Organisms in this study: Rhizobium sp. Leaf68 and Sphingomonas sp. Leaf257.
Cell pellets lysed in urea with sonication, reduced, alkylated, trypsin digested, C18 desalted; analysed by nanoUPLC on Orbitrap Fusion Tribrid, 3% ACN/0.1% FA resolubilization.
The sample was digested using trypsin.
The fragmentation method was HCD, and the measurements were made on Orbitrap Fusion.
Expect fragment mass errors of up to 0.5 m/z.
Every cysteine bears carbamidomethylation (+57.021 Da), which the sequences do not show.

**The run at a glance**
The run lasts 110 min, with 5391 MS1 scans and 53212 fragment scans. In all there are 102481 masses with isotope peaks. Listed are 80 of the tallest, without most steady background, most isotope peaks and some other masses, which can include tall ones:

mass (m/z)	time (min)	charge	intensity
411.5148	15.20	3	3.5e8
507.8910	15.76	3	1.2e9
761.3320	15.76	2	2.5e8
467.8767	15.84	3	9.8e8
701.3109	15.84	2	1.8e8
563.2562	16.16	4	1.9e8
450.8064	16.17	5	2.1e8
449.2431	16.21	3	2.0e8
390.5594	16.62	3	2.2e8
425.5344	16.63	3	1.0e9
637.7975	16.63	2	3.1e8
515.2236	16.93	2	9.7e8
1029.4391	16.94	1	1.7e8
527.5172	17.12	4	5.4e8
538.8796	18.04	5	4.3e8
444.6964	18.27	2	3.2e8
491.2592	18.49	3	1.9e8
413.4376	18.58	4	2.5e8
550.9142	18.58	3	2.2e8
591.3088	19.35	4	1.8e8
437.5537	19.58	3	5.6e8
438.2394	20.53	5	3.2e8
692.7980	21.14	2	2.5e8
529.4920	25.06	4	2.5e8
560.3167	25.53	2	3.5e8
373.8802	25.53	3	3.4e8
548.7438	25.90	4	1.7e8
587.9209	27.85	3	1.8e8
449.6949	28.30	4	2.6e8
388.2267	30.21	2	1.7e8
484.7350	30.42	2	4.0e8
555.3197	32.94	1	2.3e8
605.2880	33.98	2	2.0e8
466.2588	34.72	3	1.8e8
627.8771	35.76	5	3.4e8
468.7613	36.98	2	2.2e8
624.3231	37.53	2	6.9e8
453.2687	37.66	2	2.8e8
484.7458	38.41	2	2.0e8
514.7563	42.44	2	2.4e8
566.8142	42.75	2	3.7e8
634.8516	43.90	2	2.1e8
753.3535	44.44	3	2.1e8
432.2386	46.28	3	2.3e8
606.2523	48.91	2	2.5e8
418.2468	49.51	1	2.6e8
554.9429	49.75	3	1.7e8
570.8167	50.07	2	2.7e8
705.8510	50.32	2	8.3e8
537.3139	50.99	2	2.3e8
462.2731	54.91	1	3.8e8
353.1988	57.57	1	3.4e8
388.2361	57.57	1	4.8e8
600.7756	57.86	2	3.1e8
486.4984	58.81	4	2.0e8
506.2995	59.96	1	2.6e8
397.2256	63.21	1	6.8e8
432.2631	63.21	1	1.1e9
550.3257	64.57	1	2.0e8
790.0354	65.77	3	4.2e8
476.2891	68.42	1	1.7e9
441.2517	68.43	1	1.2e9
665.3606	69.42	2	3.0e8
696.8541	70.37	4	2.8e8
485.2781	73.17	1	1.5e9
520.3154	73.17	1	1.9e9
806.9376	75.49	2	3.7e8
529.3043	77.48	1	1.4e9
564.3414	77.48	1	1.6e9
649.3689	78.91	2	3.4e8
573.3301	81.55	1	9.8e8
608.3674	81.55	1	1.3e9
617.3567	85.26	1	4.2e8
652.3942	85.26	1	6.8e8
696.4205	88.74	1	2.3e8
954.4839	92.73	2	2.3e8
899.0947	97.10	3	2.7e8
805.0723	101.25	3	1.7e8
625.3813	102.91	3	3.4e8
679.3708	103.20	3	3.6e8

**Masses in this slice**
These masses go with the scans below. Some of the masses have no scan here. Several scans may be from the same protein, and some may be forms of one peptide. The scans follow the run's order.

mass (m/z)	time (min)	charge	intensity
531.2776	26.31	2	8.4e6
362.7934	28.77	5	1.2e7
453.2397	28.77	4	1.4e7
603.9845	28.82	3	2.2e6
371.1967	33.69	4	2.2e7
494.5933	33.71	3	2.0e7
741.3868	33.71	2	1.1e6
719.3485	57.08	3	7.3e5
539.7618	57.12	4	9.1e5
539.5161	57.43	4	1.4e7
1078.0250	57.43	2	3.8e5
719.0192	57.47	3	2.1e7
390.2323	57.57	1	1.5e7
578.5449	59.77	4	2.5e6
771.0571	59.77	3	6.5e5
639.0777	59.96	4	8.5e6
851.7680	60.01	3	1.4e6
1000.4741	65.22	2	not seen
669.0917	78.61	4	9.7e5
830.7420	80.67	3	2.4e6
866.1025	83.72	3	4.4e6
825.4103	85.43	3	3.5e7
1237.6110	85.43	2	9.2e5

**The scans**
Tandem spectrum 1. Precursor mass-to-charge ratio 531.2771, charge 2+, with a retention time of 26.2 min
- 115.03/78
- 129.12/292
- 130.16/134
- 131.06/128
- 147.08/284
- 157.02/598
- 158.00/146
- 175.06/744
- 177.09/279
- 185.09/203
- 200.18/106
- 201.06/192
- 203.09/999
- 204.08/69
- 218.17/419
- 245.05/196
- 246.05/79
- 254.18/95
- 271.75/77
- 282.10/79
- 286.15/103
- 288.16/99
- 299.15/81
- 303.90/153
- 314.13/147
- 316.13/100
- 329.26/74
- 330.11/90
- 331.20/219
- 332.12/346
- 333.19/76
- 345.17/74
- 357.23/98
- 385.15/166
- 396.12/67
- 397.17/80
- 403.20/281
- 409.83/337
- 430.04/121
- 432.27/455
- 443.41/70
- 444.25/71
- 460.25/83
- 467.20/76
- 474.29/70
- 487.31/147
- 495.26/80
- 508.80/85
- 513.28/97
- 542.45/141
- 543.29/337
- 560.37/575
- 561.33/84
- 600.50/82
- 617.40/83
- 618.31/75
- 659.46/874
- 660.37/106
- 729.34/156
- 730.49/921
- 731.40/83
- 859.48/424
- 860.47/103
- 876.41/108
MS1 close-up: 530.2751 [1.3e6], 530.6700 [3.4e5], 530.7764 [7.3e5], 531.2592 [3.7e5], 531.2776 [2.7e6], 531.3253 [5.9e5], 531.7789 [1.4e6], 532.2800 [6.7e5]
Possible peptides:
1) SDEAVQTLAK (high, 99%)
Explained peaks: y1-18 = 129.12; y1 = 147.08; a2 = 175.06; b2-18 = 185.09; y2-18 = 200.18; b2 = 203.09; y2 = 218.17; y5-18(2+) = 271.75; b3-18 = 314.13; y3 = 331.20; b3 = 332.12; b4-18 = 385.15; b4 = 403.20; y4 = 432.27; a5 = 474.29; y5-17 = 543.29; y5 = 560.37; y5 isotope = 561.33; y6 = 659.46; y6 isotope = 660.37; y7 = 730.49; y8 = 859.48; y8 isotope = 860.47

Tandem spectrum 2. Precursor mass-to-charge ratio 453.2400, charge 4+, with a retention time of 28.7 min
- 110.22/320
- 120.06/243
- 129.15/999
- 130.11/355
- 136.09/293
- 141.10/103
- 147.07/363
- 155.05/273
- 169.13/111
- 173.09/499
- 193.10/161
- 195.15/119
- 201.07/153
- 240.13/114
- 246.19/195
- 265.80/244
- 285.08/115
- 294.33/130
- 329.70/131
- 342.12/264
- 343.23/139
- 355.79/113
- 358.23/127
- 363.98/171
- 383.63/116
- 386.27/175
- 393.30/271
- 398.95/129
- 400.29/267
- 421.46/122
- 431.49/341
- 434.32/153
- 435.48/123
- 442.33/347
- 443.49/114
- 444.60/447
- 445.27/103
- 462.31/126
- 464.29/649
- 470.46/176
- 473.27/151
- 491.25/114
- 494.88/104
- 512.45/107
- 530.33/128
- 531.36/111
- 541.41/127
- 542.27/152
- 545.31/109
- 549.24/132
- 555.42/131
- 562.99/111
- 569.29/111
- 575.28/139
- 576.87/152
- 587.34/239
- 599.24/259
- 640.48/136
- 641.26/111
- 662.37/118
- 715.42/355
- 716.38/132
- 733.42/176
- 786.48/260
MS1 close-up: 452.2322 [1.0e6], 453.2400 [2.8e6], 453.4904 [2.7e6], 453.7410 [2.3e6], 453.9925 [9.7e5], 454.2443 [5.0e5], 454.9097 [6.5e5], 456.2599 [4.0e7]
Possible peptides:
1) AEKGYIHAGPAGAGHFVK (high, 99%)
Explained peaks: immonium H = 110.22; immonium F = 120.06; y1-18 = 129.15; immonium Y = 136.09; y1 = 147.07; a2 = 173.09; b2 = 201.07; y2 = 246.19; y5(2+) = 294.33; a4 or y7(2+) = 358.23; b4 = 386.27; y3 = 393.30; b7(2+) = 400.29; y9(2+) = 442.33; b9(2+) = 464.29; y4 = 530.33; b5 = 549.24; b12(2+) = 576.87; y5 = 587.34; b6 = 662.37; y7 = 715.42; y7 isotope = 716.38; y8 = 786.48

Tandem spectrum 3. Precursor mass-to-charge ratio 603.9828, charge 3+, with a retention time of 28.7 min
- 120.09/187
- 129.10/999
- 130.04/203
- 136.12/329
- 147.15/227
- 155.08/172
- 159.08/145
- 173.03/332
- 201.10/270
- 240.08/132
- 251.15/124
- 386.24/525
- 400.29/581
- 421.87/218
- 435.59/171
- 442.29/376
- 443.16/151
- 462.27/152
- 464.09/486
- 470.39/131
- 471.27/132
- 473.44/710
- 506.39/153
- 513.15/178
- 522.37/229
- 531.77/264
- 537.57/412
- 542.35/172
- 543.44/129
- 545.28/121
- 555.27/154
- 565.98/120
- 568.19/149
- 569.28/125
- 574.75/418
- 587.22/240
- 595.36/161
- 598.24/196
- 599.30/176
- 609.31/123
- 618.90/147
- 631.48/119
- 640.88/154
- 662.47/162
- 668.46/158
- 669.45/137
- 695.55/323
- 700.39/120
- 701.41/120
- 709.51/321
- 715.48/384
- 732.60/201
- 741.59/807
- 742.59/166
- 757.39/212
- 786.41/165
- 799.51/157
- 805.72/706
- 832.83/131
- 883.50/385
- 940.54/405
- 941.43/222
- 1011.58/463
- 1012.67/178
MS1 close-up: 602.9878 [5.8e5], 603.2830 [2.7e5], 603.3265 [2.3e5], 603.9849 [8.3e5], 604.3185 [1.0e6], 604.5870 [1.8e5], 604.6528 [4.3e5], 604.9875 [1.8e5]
Same neutral mass as scan 2, in a different charge state and at about the same time. Shared peaks include scan 2's b6, b7(2+), b9(2+), y1, y5, y7, y8 and y9(2+).
Possible peptides:
1) AEKGYIHAGPAGAGHFVK (high, 99%)
Explained peaks: immonium F = 120.09; y1-18 = 129.10; immonium Y = 136.12; y1 = 147.15; a2 = 173.03; b2 = 201.10; b4 = 386.24; b7(2+) = 400.29; y9(2+) = 442.29; b9(2+) = 464.09; b15(3+) = 473.44; y11(2+) = 506.39; y16(3+) = 537.57; y12(2+) = 574.75; y5 = 587.22; precursor-18(3+) = 598.24; y13(2+) = 631.48; b14(2+) = 640.88; b6 = 662.47; b15-18(2+) = 700.39; b15(2+) = 709.51; y7 = 715.48; y15(2+) = 741.59; y8 = 786.41; b7 = 799.51; y16(2+) = 805.72; y9 = 883.50; y10 = 940.54; y10 isotope = 941.43; y11 = 1011.58; y11 isotope = 1012.67

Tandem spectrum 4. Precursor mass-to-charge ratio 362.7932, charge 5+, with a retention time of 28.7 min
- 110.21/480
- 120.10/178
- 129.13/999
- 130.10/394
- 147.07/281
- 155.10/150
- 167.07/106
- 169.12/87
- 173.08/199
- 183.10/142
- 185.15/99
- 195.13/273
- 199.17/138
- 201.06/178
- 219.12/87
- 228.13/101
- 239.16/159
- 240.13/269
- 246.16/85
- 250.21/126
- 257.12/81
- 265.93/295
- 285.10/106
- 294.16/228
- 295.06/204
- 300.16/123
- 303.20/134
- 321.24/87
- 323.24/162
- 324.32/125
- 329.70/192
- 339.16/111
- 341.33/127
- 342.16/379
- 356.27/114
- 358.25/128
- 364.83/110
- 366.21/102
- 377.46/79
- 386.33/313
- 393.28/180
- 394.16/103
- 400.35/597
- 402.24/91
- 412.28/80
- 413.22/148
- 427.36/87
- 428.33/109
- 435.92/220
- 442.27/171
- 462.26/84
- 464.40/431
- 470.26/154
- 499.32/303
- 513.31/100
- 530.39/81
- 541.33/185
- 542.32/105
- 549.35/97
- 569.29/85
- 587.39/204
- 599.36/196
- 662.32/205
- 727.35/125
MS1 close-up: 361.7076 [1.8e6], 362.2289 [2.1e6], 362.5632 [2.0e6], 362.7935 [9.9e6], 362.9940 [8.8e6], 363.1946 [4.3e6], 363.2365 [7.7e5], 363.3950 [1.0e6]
The same neutral mass as scan 2, at another charge and at about the same time. Recurring here: scan 2's b7(2+), b9(2+), y1, y2, y3, y4, y5 and y9(2+).
Possible peptides:
1) AEKGYIHAGPAGAGHFVK (high, 99%)
Explained peaks: immonium H = 110.21; immonium F = 120.10; y1-18 = 129.13; y1 = 147.07; a2 = 173.08; b2-18 = 183.10; b2 = 201.06; y2-18 = 228.13; y2 = 246.16; b10(3+) = 342.16; a4 or y7(2+) = 358.25; b4 = 386.33; y3 = 393.28; b7(2+) = 400.35; b8(2+) = 435.92; y9(2+) = 442.27; b9(2+) = 464.40; y4 = 530.39; b5 = 549.35; y5-18 = 569.29; y5 = 587.39; b6 = 662.32

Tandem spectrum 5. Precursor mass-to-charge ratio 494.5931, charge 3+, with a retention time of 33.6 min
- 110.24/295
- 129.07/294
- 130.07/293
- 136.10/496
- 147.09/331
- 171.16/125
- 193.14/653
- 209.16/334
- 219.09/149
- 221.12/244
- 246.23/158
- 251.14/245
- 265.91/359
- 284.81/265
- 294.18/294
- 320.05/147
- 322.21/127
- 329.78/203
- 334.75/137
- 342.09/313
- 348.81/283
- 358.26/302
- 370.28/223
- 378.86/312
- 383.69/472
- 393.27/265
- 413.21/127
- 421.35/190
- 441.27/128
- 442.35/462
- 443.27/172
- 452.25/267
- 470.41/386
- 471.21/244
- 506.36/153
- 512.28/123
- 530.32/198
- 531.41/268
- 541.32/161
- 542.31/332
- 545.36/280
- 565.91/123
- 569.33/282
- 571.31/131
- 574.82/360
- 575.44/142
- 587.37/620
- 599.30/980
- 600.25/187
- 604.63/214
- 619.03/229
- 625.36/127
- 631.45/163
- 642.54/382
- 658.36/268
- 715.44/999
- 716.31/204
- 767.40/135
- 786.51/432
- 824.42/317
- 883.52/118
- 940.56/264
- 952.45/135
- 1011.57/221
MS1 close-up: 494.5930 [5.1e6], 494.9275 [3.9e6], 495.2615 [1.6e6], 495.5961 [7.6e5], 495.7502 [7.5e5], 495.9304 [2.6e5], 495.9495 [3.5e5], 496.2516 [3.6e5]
Against scan 3, this peptide measures about 328.17 Da lighter. Shared peaks include scan 3's y8, y9, y9(2+), y10, y11, y11(2+), y12(2+) and y13(2+). Moved by the same mass, divided by the ion's charge: scan 3's b15(2+) to 545.36 (b12(2+) here).
Possible peptides:
1) GYIHAGPAGAGHFVK (high, 99%)
Explained peaks: immonium H = 110.24; immonium Y = 136.10; y1 = 147.09; a2 = 193.14; b2 = 221.12; y2 = 246.23; y4(2+) = 265.91; y5(2+) = 294.18; y6(2+) = 329.78; b7(2+) = 348.81; y7(2+) = 358.26; y3 = 393.27; y9(2+) = 442.35; y11(2+) = 506.36; y4-18 = 512.28; y4 = 530.32; b5 = 542.31; b12(2+) = 545.36; y5-18 = 569.33; a6 = 571.31; y12(2+) = 574.82; y5 = 587.37; b6 = 599.30; b6 isotope = 600.25; b13(2+) = 619.03; y13(2+) = 631.45; y6 = 658.36; y7 = 715.44; y7 isotope = 716.31; b8 = 767.40; y8 = 786.51; b9 = 824.42; y9 = 883.52; y10 = 940.56; b11 = 952.45; y11 = 1011.57

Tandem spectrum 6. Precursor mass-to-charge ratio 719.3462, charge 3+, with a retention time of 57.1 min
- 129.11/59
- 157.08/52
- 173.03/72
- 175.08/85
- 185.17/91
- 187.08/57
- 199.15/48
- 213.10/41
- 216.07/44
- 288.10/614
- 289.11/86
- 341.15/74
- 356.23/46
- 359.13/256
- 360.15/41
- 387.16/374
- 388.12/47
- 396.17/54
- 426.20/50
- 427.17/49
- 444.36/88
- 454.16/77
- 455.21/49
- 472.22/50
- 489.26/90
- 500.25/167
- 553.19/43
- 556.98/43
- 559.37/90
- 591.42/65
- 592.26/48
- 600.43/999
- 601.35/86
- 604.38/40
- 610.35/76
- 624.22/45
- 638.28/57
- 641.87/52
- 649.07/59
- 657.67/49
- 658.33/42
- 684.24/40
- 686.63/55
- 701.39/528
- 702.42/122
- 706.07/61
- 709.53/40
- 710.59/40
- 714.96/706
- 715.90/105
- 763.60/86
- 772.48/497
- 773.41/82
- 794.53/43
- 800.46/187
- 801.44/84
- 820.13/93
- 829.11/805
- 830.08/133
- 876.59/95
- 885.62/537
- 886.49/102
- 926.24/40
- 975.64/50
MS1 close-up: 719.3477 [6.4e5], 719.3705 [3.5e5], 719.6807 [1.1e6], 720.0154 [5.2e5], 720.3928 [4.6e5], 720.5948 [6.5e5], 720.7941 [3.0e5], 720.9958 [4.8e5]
Possible peptides:
1) DGDVIIDGGN(deam)SFYKDDIRR (fairly high, 95%)
Explained peaks: y1-18 = 157.08; b2 = 173.03; y1 = 175.08; b3 = 288.10; a4 = 359.13; b4 = 387.16; b4 isotope = 388.12; y3 = 444.36; a5 = 472.22; b5 = 500.25; y4 = 559.37; y9(2+) = 600.43; y12(2+) = 714.96; y13-18(2+) = 763.60; y13(2+) = 772.48; y14-18(2+) = 820.13; y14(2+) = 829.11; y15-18(2+) = 876.59; y15(2+) = 885.62

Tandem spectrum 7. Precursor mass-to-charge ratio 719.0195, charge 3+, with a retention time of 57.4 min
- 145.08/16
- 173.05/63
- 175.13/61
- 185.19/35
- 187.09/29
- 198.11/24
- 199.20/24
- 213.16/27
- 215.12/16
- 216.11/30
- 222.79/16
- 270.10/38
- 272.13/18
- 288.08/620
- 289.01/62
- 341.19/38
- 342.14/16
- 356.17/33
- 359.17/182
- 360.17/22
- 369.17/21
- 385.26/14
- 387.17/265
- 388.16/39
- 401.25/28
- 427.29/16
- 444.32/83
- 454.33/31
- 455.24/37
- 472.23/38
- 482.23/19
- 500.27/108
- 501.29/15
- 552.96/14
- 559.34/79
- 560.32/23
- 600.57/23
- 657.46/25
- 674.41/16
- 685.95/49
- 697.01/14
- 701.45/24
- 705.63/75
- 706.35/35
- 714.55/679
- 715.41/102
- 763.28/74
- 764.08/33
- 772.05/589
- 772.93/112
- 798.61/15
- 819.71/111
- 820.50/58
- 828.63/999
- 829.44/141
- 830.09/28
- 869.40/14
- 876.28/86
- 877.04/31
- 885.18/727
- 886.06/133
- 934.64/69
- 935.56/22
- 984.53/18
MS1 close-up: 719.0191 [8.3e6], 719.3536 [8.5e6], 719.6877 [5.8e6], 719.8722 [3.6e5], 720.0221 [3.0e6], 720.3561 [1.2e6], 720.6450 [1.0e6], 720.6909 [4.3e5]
Against scan 6, this peptide measures about 0.98 Da lighter. The peaks in common include that scan's y1, y3, y4, y9(2+), y12(2+), y13(2+), y14(2+) and y15(2+).
Possible peptides:
1) DGDVIIDGGNSFYKDDIRR (high, 99%)
Explained peaks: b2 = 173.05; y1 = 175.13; b3-18 = 270.10; b3 = 288.08; a4 = 359.17; b4-18 = 369.17; b4 = 387.17; b4 isotope = 388.16; y3 = 444.32; a5 = 472.23; b5 = 500.27; b5 isotope = 501.29; y4 = 559.34; y4 isotope = 560.32; y9(2+) = 600.57; y5 = 674.41; y11(2+) = 685.95; y12(2+) = 714.55; y13(2+) = 772.05; y14-18(2+) = 819.71; y14(2+) = 828.63; y15-18(2+) or y15-17(2+) = 876.28; y15(2+) = 885.18; y16(2+) = 934.64

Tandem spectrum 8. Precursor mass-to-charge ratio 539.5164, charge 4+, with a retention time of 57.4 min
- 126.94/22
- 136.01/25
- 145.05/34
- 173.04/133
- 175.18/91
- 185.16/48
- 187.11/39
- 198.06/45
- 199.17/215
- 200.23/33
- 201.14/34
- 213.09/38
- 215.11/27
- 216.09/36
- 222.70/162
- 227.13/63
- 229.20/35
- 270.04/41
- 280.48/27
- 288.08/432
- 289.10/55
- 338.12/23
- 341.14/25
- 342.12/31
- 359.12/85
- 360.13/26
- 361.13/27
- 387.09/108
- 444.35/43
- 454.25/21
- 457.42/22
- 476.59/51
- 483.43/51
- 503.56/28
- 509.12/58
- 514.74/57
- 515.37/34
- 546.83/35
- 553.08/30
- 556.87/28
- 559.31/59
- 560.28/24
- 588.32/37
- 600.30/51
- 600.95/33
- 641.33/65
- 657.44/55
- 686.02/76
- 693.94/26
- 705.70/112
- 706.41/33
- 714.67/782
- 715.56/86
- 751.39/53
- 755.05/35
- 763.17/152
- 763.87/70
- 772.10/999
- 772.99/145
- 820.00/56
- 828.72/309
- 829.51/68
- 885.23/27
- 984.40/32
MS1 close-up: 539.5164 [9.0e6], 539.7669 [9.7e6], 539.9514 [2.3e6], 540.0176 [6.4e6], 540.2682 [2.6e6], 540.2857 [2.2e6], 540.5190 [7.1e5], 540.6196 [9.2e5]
Same neutral mass as scan 7, at another charge and at about the same time. The peaks in common include that scan's y1, y3, y4, y9(2+), y11(2+), y12(2+), y13(2+) and y14(2+).
Possible peptides:
1) DGDVIIDGGNSFYKDDIRR (high, 99%)
Explained peaks: immonium Y = 136.01; a2 = 145.05; b2 = 173.04; y1 = 175.18; y3(2+) = 222.70; b3-18 = 270.04; b3 = 288.08; a4 = 359.12; b4 = 387.09; y3 = 444.35; y4 = 559.31; y4 isotope = 560.28; y9(2+) = 600.30; y11(2+) = 686.02; y12-18(2+) or y12-17(2+) = 705.70; y12(2+) = 714.67; y13-18(2+) or y13-17(2+) = 763.17; y13(2+) = 772.10; y14(2+) = 828.72

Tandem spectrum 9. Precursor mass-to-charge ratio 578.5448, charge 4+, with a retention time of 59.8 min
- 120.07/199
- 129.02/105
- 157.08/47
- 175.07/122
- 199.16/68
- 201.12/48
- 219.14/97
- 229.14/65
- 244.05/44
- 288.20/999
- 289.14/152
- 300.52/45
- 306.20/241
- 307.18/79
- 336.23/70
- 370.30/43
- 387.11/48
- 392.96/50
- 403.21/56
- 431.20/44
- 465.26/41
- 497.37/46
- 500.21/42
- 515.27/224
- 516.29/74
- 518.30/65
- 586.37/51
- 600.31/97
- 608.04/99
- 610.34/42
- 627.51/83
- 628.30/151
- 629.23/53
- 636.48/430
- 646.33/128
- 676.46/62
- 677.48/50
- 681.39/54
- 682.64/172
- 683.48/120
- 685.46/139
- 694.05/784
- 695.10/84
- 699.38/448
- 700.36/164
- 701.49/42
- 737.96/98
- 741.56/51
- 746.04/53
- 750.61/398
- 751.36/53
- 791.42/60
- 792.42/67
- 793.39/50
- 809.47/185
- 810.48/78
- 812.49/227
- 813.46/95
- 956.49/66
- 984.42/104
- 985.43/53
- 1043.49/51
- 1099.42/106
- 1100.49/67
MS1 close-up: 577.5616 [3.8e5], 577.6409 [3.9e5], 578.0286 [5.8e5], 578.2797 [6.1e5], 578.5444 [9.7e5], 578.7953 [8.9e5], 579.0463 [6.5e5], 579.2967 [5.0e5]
Possible peptides:
1) LAKDGDVIIDGGNSFYKDDIR (high, 99%)
Explained peaks: immonium F = 120.07; y1 = 175.07; y2 = 288.20; y3 = 403.21; y4-18 = 500.21; y4 = 518.30; b6 = 600.31; y10(2+) = 608.04; y11-18(2+) = 627.51; y5-18 = 628.30; y5-18 isotope = 629.23; y11(2+) = 636.48; y5 = 646.33; b7-18 = 681.39; y12(2+) = 694.05; b7 = 699.38; b7 isotope = 700.36; y13(2+) = 750.61; y6-18 = 791.42; y6-17 = 792.42; y6 = 809.47; y6 isotope = 810.48; b8 = 812.49; b8 isotope = 813.46; y7 = 956.49; y8 = 1043.49; y20(2+) = 1099.42

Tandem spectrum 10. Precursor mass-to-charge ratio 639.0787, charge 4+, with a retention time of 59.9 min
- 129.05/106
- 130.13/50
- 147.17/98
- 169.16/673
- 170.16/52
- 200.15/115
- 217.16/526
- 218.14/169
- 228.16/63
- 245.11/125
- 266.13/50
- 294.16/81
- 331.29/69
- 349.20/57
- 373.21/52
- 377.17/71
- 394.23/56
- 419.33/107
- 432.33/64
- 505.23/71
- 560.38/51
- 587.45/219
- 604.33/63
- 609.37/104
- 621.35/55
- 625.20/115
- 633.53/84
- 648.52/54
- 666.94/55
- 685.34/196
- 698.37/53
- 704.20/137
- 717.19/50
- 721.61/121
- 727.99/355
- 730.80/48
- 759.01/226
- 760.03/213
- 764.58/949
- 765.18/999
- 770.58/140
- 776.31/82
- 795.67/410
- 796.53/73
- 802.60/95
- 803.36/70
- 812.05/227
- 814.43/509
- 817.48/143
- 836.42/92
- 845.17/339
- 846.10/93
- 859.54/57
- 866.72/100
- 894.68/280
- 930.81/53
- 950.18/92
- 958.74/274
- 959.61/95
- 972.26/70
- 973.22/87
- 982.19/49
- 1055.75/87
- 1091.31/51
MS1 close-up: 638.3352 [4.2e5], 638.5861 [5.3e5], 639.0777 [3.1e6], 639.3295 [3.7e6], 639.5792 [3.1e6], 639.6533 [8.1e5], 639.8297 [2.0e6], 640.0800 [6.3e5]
Against scan 1, the neutral mass is about 1491.75 Da heavier. The peaks in common include that scan's y1, y3, y4, y5 and y8.
Possible peptides:
1) LMQAGHQVVAWDRSDEAVQTLAK (high, 99%)
Explained peaks: y1-18 = 129.05; y1 = 147.17; y2-18 = 200.15; a2 = 217.16; b2 = 245.11; y3 = 331.29; b3 = 373.21; y4 = 432.33; y5 = 560.38; y11(2+) = 609.37; b6-17 = 621.35; y12(2+) = 666.94; y18(3+) = 685.34; y19(3+) = 704.20; y20(3+) = 727.99; y21(3+) = 770.58; y14(2+) = 795.67; y22(3+) = 814.43; y15(2+) = 845.17; y8 = 859.54; y16(2+) = 894.68; y17(2+) = 958.74; y19(2+) = 1055.75; y20(2+) = 1091.31

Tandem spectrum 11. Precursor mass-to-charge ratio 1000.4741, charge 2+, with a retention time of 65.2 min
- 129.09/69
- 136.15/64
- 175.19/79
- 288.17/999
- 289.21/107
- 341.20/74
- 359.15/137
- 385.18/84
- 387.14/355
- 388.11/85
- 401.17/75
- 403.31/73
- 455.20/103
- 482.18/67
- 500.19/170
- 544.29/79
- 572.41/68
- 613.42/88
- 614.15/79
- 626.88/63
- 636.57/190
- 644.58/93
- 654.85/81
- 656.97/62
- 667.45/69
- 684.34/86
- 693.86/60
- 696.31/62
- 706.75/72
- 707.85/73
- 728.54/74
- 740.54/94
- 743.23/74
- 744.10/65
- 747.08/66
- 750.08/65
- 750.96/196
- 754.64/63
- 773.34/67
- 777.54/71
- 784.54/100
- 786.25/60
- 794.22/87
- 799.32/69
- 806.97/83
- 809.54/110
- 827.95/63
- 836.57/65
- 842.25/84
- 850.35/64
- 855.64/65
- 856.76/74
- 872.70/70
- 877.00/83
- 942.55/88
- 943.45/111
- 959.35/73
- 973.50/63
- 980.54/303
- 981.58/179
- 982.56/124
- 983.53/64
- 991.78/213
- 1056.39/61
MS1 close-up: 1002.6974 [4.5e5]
Possible peptides:
1) DGDVIIDGGNSFYKDDIR at M+1 (high, 99%)
Explained peaks: immonium Y = 136.15; y1 = 175.19; y2 or b3 = 288.17; a4 = 359.15; y3-18 = 385.18; b4 = 387.14; b4 isotope = 388.11; y3 = 403.31; b5-18 = 482.18; b5 = 500.19; b6 = 613.42; y11(2+) = 636.57; y12(2+) = 693.86; y14(2+) = 806.97; y6 = 809.54; b9 = 842.25; y17(2+) = 942.55; precursor-17(2+) = 991.78

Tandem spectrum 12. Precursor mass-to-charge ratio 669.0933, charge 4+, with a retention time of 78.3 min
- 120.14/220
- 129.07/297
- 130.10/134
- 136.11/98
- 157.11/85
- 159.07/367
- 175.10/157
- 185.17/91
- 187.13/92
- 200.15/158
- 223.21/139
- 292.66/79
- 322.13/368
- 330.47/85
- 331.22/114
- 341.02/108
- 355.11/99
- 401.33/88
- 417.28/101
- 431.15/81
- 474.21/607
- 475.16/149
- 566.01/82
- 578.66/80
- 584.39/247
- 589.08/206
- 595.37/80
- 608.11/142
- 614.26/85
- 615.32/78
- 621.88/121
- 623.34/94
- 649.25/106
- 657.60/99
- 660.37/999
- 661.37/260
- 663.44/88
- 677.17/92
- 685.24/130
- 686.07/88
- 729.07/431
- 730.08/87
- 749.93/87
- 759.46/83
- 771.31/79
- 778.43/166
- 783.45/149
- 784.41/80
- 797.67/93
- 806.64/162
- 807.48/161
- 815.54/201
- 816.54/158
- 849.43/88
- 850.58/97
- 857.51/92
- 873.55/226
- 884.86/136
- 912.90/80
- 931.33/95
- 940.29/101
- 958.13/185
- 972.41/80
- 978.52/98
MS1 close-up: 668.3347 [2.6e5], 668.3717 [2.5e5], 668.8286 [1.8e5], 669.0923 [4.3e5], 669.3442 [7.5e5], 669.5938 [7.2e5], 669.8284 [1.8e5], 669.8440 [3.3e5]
Possible peptides:
1) AKMLAEQGIHYVDVGTSGGVWGLER (high, 99%)
Explained peaks: immonium Y = 136.11; immonium W = 159.07; y1 = 175.10; b2 = 200.15; b3 = 331.22; y3 = 417.28; y4 = 474.21; y4 isotope = 475.16; b11(2+) = 621.88; y5 = 660.37; y5 isotope = 661.37; b13(2+) = 729.07; y6 = 759.46; b14(2+) = 778.43; b16(2+) or y16-18(2+) = 857.51; y8 = 873.55; b19(2+) = 958.13

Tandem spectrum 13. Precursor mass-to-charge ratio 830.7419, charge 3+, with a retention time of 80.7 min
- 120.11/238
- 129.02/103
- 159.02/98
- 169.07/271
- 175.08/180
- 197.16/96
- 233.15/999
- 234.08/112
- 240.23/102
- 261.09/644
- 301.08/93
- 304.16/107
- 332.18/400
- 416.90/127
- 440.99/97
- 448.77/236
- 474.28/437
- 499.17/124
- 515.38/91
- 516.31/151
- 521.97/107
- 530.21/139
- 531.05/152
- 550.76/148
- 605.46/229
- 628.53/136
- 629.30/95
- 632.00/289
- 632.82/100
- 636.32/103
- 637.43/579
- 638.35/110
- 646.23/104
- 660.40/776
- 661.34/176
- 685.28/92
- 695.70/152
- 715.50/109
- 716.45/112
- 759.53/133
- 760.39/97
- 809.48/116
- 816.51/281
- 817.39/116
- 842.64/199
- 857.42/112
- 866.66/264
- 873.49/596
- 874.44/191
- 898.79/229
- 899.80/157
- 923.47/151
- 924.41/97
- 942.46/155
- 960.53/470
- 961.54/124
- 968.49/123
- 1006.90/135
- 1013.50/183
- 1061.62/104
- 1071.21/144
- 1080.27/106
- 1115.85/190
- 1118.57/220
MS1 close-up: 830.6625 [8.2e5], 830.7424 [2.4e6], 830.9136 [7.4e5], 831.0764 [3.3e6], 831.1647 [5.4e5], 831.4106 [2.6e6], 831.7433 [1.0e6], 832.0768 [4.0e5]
Compared with scan 12, this peptide measures about 183.14 Da lighter. Shared peaks include that scan's y1, y4, y5 and y8. Moved by the same mass, divided by the ion's charge: scan 12's b13(2+) to 637.43 (b11(2+) here).
Possible peptides:
1) M(ox)LAEQGIHYVDVGTSGGVWGLER (high, 99%)
Explained peaks: a1 = 120.11; immonium W = 159.02; y1 = 175.08; a2 = 233.15; b2 = 261.09; y2 = 304.16; b3 = 332.18; b8(2+) = 448.77; y4 = 474.28; b11(2+) = 637.43; b6 = 646.23; y5 = 660.40; y5 isotope = 661.34; b13(2+) = 715.50; y14(2+) = 716.45; y6 or b7 = 759.53; b15(2+) = 809.48; y7 = 816.51; y7 isotope = 817.39; b17-18(2+) or y16-18(2+) = 857.42; y16(2+) or b17(2+) = 866.66; y8 = 873.49; y8 isotope = 874.44; y9-18 or y18-18(2+) = 942.46; y9 = 960.53; y9 isotope = 961.54; y10 = 1061.62; y20(2+) = 1080.27; y21(2+) = 1115.85; y11 = 1118.57

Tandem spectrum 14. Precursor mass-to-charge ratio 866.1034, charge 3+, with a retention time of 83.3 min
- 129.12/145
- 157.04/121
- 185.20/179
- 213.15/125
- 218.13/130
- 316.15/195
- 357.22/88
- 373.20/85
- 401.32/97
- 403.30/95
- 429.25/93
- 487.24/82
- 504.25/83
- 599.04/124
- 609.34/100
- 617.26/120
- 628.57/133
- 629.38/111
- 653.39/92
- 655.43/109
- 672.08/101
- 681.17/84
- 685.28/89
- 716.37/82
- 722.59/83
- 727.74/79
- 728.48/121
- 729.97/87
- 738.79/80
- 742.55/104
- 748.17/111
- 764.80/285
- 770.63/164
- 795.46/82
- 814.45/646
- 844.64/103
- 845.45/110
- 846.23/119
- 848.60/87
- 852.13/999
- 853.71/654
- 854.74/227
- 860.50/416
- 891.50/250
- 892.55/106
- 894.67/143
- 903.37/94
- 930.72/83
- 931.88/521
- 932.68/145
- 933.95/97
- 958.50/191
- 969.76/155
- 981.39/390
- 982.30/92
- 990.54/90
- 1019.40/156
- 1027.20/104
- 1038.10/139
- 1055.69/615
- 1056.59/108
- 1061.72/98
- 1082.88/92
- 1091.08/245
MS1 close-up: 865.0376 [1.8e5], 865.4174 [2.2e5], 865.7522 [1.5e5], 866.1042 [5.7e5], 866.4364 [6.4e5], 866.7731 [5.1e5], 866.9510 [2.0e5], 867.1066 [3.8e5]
Relative to scan 10, this peptide measures about 43.00 Da heavier. The peaks in common include that scan's y16(2+), y17(2+), y18(3+), y19(2+), y20(2+), y20(3+), y21(3+) and y22(3+).
Possible peptides:
1) (carb)-LMQAGHQVVAWDRSDEAVQTLAK (fairly high, 85%)
Explained peaks: a1 or y1-18 = 129.12; b1 = 157.04; y2 = 218.13; b4 = 487.24; b9(2+) = 504.25; y11(2+) = 609.34; b6 = 681.17; y18(3+) = 685.28; y20(3+) = 727.74; y21(3+) = 770.63; y14(2+) = 795.46; y22(3+) = 814.45; b8-17 = 891.50; b8-17 isotope = 892.55; y16(2+) = 894.67; b16(2+) = 933.95; y17(2+) = 958.50; b17(2+) = 969.76; b9-17 = 990.54; y18(2+) = 1027.20; y19(2+) = 1055.69; y20(2+) = 1091.08

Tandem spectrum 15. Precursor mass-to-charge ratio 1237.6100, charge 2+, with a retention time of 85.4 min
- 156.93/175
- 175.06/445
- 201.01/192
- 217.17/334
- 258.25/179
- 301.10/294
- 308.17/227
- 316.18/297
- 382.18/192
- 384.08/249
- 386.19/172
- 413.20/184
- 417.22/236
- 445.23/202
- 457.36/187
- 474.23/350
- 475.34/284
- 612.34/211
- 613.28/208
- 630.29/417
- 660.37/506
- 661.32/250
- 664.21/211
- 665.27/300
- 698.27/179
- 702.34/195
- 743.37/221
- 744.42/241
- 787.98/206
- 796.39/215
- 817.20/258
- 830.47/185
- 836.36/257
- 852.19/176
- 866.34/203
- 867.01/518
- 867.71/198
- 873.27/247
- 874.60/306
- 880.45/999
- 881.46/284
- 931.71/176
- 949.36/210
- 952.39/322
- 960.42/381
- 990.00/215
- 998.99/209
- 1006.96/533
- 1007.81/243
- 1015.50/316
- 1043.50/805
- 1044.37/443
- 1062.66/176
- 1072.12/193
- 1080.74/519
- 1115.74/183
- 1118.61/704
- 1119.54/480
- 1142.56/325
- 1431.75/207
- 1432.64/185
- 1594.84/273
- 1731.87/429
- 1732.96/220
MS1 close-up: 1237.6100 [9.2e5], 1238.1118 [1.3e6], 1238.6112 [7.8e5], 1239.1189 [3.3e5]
Relative to scan 13, this peptide measures about 16.00 Da lighter. Recurring here: that scan's y1, y4, y5, y9, y11 and y21(2+). Moved by the same mass: scan 13's b3 to 316.18, b6 to 630.29.
Possible peptides:
1) MLAEQGIHYVDVGTSGGVWGLER (high, 99%)
Explained peaks: y1 = 175.06; a2 = 217.17; b3 = 316.18; y3 = 417.22; b4 = 445.23; y4 = 474.23; b6-18 = 612.34; b6 = 630.29; y5 = 660.37; y5 isotope = 661.32; b7 = 743.37; y16(2+) = 866.34; b8 = 880.45; b8 isotope = 881.46; y9 = 960.42; y19(2+) or a9 = 1015.50; b9 = 1043.50; b9 isotope = 1044.37; y21(2+) = 1115.74; y11 = 1118.61; y11 isotope = 1119.54; b10 = 1142.56; y14 = 1431.75; y14 isotope = 1432.64; y15 = 1594.84; y16 = 1731.87; y16 isotope = 1732.96

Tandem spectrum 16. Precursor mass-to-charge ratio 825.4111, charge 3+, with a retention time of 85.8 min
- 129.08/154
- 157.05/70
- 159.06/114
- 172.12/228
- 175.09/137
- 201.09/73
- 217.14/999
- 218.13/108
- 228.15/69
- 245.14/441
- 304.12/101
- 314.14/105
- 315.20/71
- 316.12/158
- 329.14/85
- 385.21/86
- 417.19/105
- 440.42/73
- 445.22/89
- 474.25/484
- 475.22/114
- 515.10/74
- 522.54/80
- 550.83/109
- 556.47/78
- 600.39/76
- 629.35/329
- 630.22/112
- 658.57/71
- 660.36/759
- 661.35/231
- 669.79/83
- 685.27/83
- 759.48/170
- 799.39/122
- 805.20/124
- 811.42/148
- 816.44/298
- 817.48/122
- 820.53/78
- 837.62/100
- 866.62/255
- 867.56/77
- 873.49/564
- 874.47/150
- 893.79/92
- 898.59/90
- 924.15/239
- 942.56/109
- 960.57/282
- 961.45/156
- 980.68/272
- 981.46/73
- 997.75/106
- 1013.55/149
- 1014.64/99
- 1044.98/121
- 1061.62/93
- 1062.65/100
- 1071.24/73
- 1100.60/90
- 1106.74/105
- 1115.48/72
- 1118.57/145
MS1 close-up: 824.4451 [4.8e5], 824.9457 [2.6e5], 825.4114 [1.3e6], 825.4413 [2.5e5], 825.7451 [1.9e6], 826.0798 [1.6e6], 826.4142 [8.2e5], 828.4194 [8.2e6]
The same neutral mass as scan 15, at another charge and at about the same time. Recurring here: scan 15's b4, y1, y4, y5, y9, y11, y16(2+) and y21(2+).
Possible peptides:
1) MLAEQGIHYVDVGTSGGVWGLER (high, 99%)
Explained peaks: y1-18 = 157.05; immonium W = 159.06; y1 = 175.09; a2 = 217.14; b2-17 = 228.15; b2 = 245.14; y2 = 304.12; b3 = 316.12; y3 or a4 = 417.19; b4 = 445.22; y4 = 474.25; y4 isotope = 475.22; y11-18(2+) = 550.83; y12-18(2+) = 600.39; b11(2+) = 629.35; y5 = 660.36; y5 isotope = 661.35; b12-18(2+) = 669.79; y6 = 759.48; y7-17 = 799.39; y7 = 816.44; y7 isotope = 817.48; y16(2+) = 866.62; y8 = 873.49; y8 isotope = 874.47; y18-18(2+) or y9-18 = 942.56; y9 = 960.57; y9 isotope = 961.45; y10 = 1061.62; y20-18(2+) = 1071.24; y11-18 = 1100.60; y21-18(2+) = 1106.74; y21(2+) = 1115.48; y11 = 1118.57

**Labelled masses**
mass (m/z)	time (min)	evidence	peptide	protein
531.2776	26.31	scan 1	SDEAVQTLAK	gnd
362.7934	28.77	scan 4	AEKGYIHAGPAGAGHFVK	gnd
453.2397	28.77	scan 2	AEKGYIHAGPAGAGHFVK	gnd
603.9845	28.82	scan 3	AEKGYIHAGPAGAGHFVK	gnd
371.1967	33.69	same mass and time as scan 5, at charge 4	GYIHAGPAGAGHFVK	gnd
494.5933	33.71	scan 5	GYIHAGPAGAGHFVK	gnd
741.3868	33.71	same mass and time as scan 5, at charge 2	GYIHAGPAGAGHFVK	gnd
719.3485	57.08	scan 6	DGDVIIDGGN(deam)SFYKDDIRR	gnd
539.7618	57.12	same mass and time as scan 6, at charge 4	DGDVIIDGGN(deam)SFYKDDIRR	gnd
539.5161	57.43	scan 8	DGDVIIDGGNSFYKDDIRR	gnd
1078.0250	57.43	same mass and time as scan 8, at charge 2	DGDVIIDGGNSFYKDDIRR	gnd
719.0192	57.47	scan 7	DGDVIIDGGNSFYKDDIRR	gnd
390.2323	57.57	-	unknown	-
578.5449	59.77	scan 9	LAKDGDVIIDGGNSFYKDDIR	gnd
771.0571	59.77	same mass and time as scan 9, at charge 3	LAKDGDVIIDGGNSFYKDDIR	gnd
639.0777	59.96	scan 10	LMQAGHQVVAWDRSDEAVQTLAK	gnd
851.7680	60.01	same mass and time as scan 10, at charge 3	LMQAGHQVVAWDRSDEAVQTLAK	gnd
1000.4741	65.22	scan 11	DGDVIIDGGNSFYKDDIR at M+1	gnd
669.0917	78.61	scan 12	AKMLAEQGIHYVDVGTSGGVWGLER	gnd
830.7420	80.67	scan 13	M(ox)LAEQGIHYVDVGTSGGVWGLER	gnd
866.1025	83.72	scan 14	(carb)-LMQAGHQVVAWDRSDEAVQTLAK	gnd
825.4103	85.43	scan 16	MLAEQGIHYVDVGTSGGVWGLER	gnd
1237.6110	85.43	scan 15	MLAEQGIHYVDVGTSGGVWGLER	gnd

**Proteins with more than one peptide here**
- Scans 1, 2, 3, 4, 5, 6, 7, 8, 9, 10, 11, 12, 13, 14, 15 and 16: 9 peptides of Decarboxylating 6-phosphogluconate dehydrogenase (gnd, A0A7Y7QSN2, Sphingomonas sanguinis). These scans cover residues 19-41, 83-129 and 174-191 of its 327 residues.